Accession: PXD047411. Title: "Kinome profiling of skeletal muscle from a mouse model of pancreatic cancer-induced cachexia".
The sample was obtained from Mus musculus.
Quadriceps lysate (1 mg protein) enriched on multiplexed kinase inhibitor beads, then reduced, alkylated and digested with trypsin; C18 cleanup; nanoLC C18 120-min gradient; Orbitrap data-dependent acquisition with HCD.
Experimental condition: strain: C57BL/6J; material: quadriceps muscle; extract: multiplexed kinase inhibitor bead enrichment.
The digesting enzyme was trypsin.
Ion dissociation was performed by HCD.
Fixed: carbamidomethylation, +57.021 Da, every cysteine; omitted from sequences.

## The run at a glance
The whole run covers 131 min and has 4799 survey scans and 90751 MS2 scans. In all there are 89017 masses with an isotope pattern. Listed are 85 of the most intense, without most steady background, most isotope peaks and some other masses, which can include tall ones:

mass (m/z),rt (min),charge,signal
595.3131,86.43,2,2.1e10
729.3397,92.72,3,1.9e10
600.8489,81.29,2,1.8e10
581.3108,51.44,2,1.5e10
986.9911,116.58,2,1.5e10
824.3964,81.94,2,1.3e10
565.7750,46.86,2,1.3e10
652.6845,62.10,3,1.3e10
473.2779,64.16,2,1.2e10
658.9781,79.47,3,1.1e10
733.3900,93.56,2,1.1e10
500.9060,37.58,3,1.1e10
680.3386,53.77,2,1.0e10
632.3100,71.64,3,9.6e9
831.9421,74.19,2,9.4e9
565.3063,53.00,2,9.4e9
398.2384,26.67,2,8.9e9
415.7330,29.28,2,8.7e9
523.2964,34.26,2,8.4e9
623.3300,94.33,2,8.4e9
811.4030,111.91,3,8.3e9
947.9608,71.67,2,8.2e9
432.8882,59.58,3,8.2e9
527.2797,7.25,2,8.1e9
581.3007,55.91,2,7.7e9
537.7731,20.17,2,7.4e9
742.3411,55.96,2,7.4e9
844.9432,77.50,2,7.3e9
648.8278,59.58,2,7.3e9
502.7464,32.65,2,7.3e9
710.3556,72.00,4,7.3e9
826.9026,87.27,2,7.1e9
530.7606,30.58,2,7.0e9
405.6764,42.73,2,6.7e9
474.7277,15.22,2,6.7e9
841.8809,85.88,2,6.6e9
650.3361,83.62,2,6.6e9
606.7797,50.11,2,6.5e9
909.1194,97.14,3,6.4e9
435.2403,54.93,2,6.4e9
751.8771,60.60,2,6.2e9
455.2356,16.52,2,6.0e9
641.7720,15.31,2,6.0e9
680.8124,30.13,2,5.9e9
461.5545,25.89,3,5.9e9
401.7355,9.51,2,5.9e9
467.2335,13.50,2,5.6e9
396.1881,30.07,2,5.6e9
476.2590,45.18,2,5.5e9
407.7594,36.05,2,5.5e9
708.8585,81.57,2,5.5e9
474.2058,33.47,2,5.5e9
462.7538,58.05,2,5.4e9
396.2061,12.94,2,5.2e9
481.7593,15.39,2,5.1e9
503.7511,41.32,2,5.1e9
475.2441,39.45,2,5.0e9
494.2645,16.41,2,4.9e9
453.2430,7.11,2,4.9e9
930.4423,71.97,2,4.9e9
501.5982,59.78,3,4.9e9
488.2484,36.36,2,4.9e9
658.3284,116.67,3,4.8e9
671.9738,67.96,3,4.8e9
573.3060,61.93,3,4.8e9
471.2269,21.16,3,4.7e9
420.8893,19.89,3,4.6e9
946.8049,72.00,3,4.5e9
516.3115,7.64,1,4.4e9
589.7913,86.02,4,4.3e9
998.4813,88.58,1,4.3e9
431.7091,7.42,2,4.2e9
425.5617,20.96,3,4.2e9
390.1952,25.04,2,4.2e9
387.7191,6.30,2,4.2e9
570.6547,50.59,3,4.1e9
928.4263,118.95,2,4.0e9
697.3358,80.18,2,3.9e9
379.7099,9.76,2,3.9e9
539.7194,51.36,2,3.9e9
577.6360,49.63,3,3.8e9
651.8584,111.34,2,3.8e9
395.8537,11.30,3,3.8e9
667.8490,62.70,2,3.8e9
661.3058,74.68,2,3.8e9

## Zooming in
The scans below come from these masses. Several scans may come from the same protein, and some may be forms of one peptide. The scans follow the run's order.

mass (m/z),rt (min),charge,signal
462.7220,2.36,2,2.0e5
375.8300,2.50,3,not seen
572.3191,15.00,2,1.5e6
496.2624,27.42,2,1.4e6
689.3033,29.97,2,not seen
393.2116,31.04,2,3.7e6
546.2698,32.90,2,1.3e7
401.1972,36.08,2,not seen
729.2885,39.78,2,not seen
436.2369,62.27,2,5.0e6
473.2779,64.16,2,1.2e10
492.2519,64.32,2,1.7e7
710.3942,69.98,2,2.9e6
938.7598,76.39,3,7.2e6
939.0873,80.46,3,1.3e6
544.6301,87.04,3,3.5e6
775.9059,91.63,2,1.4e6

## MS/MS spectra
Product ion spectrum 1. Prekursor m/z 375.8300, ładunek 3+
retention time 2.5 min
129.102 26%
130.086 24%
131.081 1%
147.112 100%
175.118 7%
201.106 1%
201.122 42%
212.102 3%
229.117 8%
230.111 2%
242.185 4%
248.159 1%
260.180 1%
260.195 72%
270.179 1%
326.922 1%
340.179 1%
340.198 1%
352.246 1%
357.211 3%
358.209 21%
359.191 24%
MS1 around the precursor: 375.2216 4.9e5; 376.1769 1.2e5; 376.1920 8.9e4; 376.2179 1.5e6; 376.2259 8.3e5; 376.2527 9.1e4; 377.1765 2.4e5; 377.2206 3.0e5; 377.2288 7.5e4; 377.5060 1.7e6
Assignments: no ion series assigned
Peptide call: no peptide assigned

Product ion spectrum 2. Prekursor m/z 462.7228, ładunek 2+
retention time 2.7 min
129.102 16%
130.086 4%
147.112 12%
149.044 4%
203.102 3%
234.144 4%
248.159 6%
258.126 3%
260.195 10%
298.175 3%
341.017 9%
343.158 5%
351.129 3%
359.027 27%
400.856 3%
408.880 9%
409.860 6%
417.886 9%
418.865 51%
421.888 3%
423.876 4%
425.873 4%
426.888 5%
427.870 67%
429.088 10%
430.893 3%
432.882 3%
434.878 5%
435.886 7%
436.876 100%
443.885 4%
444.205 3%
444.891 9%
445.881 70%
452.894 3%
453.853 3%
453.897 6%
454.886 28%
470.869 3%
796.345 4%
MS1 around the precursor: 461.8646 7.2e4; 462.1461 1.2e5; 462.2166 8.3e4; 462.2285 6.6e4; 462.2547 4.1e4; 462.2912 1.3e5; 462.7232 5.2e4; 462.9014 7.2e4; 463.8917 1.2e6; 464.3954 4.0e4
Assignments: y1-H2O (129.102), y1-NH3 (130.086), y1 (147.112), y6 (796.345)
Peptide call: KYEDNQK - 85%
Source protein: Laminin subunit beta-1 (Lamb1, P02469)

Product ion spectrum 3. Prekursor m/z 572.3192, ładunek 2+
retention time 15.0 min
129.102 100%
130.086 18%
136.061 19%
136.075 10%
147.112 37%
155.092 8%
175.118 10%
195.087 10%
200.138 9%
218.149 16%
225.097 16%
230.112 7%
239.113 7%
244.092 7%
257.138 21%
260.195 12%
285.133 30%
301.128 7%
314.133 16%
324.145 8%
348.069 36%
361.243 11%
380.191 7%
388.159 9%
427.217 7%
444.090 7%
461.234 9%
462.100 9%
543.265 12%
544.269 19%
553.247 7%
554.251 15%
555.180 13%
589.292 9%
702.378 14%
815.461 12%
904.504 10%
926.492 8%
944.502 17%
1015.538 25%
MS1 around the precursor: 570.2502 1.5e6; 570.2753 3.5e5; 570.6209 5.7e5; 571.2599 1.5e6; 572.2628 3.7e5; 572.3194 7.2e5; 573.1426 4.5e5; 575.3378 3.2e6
Assignments: y1-H2O (129.102), y1-NH3 (130.086), y1 (147.112), b2 (200.138), y2 (218.149), y4 (461.234), y5 (589.292), y6 (702.378), y7 (815.461), b8 (926.492), y8 (944.502), y9 (1015.538)
Peptide call: KAELLQNEAK - 99%
Source protein: Laminin subunit beta-1 (Lamb1, P02469)

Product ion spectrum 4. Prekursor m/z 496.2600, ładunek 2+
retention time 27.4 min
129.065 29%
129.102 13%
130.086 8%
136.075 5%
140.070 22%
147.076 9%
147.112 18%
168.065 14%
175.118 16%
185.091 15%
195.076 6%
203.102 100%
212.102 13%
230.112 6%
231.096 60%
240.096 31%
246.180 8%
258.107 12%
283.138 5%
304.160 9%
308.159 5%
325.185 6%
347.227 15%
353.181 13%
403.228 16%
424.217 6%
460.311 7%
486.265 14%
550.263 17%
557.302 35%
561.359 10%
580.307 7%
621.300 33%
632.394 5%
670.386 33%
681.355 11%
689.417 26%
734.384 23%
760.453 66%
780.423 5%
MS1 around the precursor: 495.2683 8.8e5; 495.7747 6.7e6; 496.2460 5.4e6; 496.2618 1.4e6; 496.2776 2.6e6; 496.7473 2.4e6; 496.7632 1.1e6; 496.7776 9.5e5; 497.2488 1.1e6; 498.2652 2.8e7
Assignments: y1-H2O (129.102), y1-NH3 (130.086), imm. Y (136.075), y1 (147.112), b2-NH3 (195.076), b2 (212.102), y2 (246.180), y5 (580.307), y6 (681.355), y7 (780.423)
Peptide call: NPVTGNYVK - 90%
Source protein: 5'-AMP-activated protein kinase catalytic subunit alpha-2 (Prkaa2, Q8BRK8)
Likely interfering peptide: TEAGATLTVK [z=2] - b2 (231.096), y3 (347.227), y4 (460.311), y5 (561.359), y6 (632.394), y7 (689.417), y8 (760.453)

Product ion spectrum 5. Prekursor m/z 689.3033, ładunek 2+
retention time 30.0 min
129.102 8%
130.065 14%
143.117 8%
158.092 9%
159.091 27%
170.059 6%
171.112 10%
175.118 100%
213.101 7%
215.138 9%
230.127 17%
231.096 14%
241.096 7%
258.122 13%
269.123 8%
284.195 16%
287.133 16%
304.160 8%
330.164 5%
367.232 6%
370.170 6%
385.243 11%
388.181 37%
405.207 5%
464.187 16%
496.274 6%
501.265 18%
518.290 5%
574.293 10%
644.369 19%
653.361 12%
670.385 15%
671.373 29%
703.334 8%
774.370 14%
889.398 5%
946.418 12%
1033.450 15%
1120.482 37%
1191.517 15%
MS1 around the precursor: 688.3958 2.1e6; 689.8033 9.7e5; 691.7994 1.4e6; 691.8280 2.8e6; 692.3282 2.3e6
Assignments: y1-NH3 (158.092), imm. W (159.091), y1 (175.118), a2 (230.127), b2 (258.122), y2-NH3 (287.133), y2 (304.160), y5 (574.293), y6 (703.334), y7 (774.370), y8 (889.398), y9 (946.418), y10 (1033.450), y11 (1120.482), y12 (1191.517)
Peptide call: WASSGDAEAQAER - 99%
Source protein: Kelch-like protein 40 (Klhl40, Q9D783)

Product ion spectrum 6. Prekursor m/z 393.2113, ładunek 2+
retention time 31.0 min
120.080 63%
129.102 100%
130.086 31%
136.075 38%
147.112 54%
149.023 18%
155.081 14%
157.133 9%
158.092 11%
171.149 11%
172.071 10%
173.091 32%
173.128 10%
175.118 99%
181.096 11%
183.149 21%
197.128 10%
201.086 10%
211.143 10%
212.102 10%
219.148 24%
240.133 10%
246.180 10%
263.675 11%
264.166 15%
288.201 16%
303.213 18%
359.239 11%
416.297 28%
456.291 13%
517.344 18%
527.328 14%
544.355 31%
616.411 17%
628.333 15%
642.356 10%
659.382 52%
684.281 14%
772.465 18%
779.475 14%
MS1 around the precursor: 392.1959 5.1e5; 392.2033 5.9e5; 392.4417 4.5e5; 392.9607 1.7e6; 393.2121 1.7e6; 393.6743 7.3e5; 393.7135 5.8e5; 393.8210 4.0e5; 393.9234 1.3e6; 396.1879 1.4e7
Assignments: y1-NH3 (158.092), y1 (175.118), y2 (288.201), y3 (359.239)
Peptide call: EPAEALR - 40%
Source protein: Collagen alpha-4(VI) chain (Col6a4, A2AX52), if the peptide is right

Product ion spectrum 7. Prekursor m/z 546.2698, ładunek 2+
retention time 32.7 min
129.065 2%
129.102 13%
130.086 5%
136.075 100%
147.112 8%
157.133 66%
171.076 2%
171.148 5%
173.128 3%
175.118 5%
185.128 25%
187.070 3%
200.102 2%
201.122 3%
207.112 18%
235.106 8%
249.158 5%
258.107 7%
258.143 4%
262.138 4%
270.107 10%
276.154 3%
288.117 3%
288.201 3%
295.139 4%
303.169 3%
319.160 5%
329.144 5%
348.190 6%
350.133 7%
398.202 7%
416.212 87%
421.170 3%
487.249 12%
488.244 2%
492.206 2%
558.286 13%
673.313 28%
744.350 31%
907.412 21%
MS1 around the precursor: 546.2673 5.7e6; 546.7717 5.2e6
Assignments: y1-H2O (129.102), y1-NH3 (130.086), imm. Y (136.075), y1 (147.112), a2 (157.133), b2 (185.128), int. AD (187.070), int. YA-CO (207.112), int. YA (235.106), int. ADA (258.107), y2 (262.138), int. PGD (270.107), y3 (319.160), int. ADAA (329.144), b3 (348.190), int. YAD (350.133), y4-H2O (398.202), y4 (416.212), int. YADA (421.170), y5 (487.249), y6 (558.286), y7 (673.313), y8 (744.350), y9 (907.412)
Peptide call: ALYADAAPGDK - 99%
Source protein: Isoform 2 of Sarcalumenin (Srl, Q7TQ48-1)

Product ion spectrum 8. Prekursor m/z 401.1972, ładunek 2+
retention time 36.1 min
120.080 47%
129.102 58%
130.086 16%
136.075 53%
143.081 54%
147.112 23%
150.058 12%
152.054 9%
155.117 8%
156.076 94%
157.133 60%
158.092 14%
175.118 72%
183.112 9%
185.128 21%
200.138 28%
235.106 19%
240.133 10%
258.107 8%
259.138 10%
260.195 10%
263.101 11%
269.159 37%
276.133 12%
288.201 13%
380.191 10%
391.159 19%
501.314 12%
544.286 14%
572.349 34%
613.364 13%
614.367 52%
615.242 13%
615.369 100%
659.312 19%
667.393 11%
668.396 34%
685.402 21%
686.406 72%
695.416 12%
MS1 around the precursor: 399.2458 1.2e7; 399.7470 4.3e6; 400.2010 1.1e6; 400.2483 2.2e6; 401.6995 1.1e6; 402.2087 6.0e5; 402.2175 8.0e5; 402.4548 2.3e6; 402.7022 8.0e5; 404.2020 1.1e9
Assignments: imm. F (120.080), b2 (143.081), y1 (156.076), b3 (258.107), y2 (269.159), y3-NH3 (380.191), int. DFQ (391.159), y4 (544.286), y5 (659.312)
Peptide call: AADFQLH - 90%
Source protein: Non-selective voltage-gated ion channel VDAC3 (Vdac3, Q60931)

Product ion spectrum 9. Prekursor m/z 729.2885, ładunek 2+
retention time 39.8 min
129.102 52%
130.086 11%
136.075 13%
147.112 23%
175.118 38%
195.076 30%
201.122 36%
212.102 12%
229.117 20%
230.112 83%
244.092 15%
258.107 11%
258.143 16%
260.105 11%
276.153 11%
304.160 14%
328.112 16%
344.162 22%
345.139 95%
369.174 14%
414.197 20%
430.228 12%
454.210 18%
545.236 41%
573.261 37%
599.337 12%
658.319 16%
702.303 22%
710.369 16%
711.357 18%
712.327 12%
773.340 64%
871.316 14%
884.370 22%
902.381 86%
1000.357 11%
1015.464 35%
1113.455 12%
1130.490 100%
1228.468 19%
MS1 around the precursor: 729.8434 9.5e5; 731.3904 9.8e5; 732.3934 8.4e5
Assignments: y1 (175.118), int. DI-CO (201.122), b2-H2O (212.102), int. DI (229.117), b2 (230.112), int. QD (244.092), y2 (304.160), b3-NH3 (328.112), b3 (345.139), y5-H3PO4 (573.261), y6-H3PO4 (702.303), y7-H3PO4 (773.340), y7 (871.316), y8-H3PO4 (902.381), y8 (1000.357), y9-H3PO4 (1015.464), y10-H3PO4 (1130.490), y10 (1228.468)
Peptide call: TQDIEAEAS(ph)EER - 95%
Source protein: Isoform 2 of Sarcalumenin (Srl, Q7TQ48-1)

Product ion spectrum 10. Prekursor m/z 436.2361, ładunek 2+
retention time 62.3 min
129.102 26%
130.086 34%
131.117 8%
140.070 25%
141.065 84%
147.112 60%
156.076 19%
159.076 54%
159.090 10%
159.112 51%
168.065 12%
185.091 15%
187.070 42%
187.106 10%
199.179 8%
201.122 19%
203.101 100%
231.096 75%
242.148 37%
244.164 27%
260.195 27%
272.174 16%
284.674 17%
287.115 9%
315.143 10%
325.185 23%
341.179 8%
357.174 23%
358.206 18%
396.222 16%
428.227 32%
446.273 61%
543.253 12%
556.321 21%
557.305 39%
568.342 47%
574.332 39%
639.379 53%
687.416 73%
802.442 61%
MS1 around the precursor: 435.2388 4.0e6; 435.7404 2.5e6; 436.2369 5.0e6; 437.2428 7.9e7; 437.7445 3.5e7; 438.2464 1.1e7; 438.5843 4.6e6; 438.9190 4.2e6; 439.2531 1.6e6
Assignments: y1 (156.076), a2 (159.112), b2 (187.106), y2 (287.115), b4-H2O (341.179)
Peptide call: SVATLLMH - 30%
Source protein: 5'-AMP-activated protein kinase catalytic subunit alpha-2 (Prkaa2, Q8BRK8), if the peptide is right

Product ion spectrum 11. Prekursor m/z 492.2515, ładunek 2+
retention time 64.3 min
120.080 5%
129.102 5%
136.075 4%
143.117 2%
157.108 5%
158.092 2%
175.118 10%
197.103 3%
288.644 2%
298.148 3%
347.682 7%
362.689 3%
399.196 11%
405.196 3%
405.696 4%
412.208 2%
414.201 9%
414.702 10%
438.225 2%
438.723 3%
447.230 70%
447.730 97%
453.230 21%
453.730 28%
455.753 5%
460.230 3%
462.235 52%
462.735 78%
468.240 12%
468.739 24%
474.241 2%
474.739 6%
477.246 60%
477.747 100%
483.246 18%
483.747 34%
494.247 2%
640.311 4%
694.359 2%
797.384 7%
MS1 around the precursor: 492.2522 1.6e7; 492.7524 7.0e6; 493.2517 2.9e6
Assignments: y1-H2O (157.108), y1-NH3 (158.092), y1 (175.118), b7++ (405.196), y7-NH3++ (405.696), y7++ (414.201), b4 (438.225), precursor-H2O++ (483.246), precursor-NH3++ (483.747)
Peptide call: RSGHEEIR - 90%
Source protein: Isoform 4 of RING finger protein 214 (Rnf214, Q8BFU3-4)

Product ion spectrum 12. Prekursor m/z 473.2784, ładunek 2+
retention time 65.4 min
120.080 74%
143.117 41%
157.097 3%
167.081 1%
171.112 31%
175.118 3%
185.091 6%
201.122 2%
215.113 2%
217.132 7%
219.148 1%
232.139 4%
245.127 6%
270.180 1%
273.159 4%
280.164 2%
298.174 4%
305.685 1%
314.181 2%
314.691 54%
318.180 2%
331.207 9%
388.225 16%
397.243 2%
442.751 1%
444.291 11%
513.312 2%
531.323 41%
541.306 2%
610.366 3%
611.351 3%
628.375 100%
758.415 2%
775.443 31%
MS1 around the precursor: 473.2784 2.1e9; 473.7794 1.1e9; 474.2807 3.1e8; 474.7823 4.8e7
Assignments: no ion series assigned
Peptide call: unidentified

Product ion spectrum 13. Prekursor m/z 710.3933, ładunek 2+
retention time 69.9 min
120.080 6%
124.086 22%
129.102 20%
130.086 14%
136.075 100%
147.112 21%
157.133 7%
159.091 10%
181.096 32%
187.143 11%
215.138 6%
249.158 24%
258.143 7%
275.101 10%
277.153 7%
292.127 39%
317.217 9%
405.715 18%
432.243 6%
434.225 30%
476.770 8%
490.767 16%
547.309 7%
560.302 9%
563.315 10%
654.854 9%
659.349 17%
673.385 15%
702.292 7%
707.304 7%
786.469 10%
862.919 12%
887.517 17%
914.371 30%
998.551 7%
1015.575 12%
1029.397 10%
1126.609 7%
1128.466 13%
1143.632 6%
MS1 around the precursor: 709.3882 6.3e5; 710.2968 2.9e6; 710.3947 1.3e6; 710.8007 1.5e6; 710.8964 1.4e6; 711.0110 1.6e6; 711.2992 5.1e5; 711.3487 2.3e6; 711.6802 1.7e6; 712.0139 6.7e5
Assignments: y1-H2O (129.102), y1-NH3 (130.086), imm. Y (136.075), y1 (147.112), int. TL-CO (187.143), int. TL (215.138), a2 (249.158), b2 (277.153), int. YQ (292.127), y3 (317.217), y4 (432.243), y5 (560.302), y10-H2O++ (563.315), y6 (673.385), y7 (786.469), y8 (887.517), y9-NH3 (998.551), y9 (1015.575), y10-NH3 (1126.609), y10 (1143.632)
Peptide call: LYQQTLLQDGLK - 99%
Source protein: Kelch-like protein 40 (Klhl40, Q9D783)

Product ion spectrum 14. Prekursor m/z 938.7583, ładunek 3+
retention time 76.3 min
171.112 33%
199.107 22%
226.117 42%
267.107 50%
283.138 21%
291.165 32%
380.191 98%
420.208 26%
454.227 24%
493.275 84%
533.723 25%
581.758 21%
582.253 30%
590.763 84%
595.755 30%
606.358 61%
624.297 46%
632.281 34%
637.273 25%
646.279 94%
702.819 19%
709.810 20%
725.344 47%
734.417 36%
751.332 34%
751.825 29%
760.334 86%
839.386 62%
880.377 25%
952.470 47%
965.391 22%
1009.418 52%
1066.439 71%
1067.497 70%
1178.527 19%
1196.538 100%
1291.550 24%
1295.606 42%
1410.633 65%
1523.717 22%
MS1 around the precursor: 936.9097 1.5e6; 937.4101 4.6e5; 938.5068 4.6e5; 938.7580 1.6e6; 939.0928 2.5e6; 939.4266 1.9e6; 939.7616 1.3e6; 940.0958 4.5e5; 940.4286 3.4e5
Assignments: a2 (171.112), b2 (199.107), int. PQ (226.117), int. HE (267.107), int. GPQ (283.138), y3 (291.165), y4 (420.208), int. PQLD (454.227), b11++ (533.723), b12++ (582.253), y6 (624.297), b13-H2O++ (637.273), b13++ (646.279), b14++ (702.819), y7 (725.344), b8 (751.332), b15-NH3++ (751.825), b15++ (760.334), y8 (839.386), b9 (880.377), y9 (952.470), b10 (1009.418), b11 (1066.439), y10 (1067.497), y11-H2O (1178.527), y11 (1196.538), b13 (1291.550), y12 (1295.606), y13 (1410.633), y14 (1523.717)
Peptide call: TPGATGHEEEGPQLDVEDLNTGFEGSK - 99%
Source protein: Isoform 2 of Sarcalumenin (Srl, Q7TQ48-1)

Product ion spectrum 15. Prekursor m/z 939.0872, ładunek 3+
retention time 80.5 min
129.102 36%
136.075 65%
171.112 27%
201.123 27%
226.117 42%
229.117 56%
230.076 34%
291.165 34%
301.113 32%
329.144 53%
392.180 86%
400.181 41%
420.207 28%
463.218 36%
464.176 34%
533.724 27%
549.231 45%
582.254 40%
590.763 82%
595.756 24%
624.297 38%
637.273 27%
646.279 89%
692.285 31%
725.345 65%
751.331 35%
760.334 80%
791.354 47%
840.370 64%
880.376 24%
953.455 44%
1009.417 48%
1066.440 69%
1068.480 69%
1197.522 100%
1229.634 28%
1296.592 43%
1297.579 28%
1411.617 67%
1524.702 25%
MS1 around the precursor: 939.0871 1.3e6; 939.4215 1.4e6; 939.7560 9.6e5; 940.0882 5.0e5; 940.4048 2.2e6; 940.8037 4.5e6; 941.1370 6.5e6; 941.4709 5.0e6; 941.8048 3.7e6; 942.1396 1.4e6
Against scan 14, the neutral mass is about 0.99 Da heavier. Recurring here: that scan's b11++, b12++, b13++, b15++, y3, y4, y6 and y7. Moved by the same mass: that scan's y8 to 840.370, y9 to 953.455, y10 to 1068.480, y11 to 1197.522, y12 to 1296.592.
Assignments: y1-H2O (129.102), a2 (171.112), int. LD-CO (201.123), int. PQ (226.117), int. LD (229.117), y3 (291.165), y4 (420.207), b11++ (533.724), b12++ (582.254), y6 (624.297), b13-H2O++ (637.273), b13++ (646.279), y7 (725.345), b8 (751.331), b15++ (760.334), y8 (840.370), b9 (880.376), y9 (953.455), b10 (1009.417), b11 (1066.440), y10 (1068.480), y11 (1197.522), y12 (1296.592), y13 (1411.617), y14 (1524.702)
Peptide call: TPGATGHEEEGPQLDVEDLN(deam)TGFEGSK - 99%
Source protein: Isoform 2 of Sarcalumenin (Srl, Q7TQ48-1)

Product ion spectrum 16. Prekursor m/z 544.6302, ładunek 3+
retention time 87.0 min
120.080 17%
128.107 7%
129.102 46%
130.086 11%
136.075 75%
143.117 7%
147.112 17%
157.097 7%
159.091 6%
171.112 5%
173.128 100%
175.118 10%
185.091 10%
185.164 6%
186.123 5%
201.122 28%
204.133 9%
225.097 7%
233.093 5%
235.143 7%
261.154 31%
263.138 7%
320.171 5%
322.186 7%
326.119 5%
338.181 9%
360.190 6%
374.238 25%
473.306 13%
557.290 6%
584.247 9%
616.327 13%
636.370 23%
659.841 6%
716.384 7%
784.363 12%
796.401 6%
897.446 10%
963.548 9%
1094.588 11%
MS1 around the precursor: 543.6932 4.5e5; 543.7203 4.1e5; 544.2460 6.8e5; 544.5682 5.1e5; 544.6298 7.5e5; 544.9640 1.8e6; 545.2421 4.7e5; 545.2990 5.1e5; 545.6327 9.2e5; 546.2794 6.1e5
Assignments: y1-H2O (129.102), y1-NH3 (130.086), imm. Y (136.075), int. IG-CO (143.117), y1 (147.112), int. IG (171.112), a2 (173.128), y2-H2O (186.123), b2 (201.122), y2 (204.133), int. SH (225.097), int. VY-CO (235.143), y3 (261.154), int. VY (263.138), int. LSH-H2O (320.171), int. LSH (338.181), y4 (374.238), y5 (473.306), y11++ (616.327), y6 (636.370), y12++ (659.841), y13++ (716.384), b7 (784.363), b8 (897.446), y9 (963.548), y10 (1094.588)
Peptide call: TVLSHMDLVYVIGGK - 99%
Source protein: Kelch-like protein 40 (Klhl40, Q9D783)

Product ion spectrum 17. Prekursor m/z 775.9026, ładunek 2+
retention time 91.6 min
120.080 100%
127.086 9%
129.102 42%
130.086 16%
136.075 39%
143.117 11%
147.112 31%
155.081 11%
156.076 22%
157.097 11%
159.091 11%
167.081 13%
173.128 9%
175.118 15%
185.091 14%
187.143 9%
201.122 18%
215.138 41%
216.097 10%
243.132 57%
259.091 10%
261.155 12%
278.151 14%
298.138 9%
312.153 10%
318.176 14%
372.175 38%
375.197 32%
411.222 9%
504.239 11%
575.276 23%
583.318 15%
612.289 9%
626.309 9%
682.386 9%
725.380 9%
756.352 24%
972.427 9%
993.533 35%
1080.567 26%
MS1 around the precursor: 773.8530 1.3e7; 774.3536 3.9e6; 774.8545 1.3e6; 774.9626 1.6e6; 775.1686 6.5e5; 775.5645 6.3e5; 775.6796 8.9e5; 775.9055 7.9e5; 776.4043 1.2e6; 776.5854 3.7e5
Assignments: y1 (156.076), a2 (215.138), b2 (243.132), int. PDV (312.153), b3 (372.175), int. PDVV (411.222), y5 (583.318), int. PDVVSQ (626.309), y6 (682.386), y9 (993.533), y10 (1080.567)
Peptide call: LEEVSPDVVSQVLH - 99%
Source protein: Kelch-like protein 40 (Klhl40, Q9D783)

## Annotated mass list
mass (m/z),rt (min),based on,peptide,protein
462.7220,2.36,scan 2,KYEDNQK,Lamb1
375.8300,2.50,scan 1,no label,-
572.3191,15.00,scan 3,KAELLQNEAK,Lamb1
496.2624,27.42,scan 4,NPVTGNYVK,Prkaa2
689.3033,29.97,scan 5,WASSGDAEAQAER,Klhl40
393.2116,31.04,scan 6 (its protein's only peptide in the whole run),EPAEALR (only a guess),"Col6a4, if the peptide is right (rests on one peptide)"
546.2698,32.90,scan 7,ALYADAAPGDK,Srl
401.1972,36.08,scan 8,AADFQLH,Vdac3
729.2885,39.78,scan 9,TQDIEAEAS(ph)EER,Srl
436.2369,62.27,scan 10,SVATLLMH (only a guess),"Prkaa2, if the peptide is right"
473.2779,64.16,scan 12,no label,-
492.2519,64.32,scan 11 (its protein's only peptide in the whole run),RSGHEEIR,Rnf214 (rests on one peptide)
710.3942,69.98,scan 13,LYQQTLLQDGLK,Klhl40
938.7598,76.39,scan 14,TPGATGHEEEGPQLDVEDLNTGFEGSK,Srl
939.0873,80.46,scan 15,TPGATGHEEEGPQLDVEDLN(deam)TGFEGSK,Srl
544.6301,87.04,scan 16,TVLSHMDLVYVIGGK,Klhl40
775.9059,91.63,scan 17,LEEVSPDVVSQVLH,Klhl40

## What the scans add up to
- Scans 2 and 3: 2 peptides of Laminin subunit beta-1 (Lamb1, P02469). These scans cover residues 1718-1727 and 1746-1752 of its 1786 residues.
- Scans 5, 13, 16 and 17: 4 peptides of Kelch-like protein 40 (Klhl40, Q9D783). These scans cover residues 13-24, 74-87, 201-213 and 456-470 of its 621 residues.
- Scans 7, 9, 14 and 15: 3 peptides of Isoform 2 of Sarcalumenin (Srl, Q7TQ48-1). These scans cover residues 54-64 and 407-445 of its 910 residues.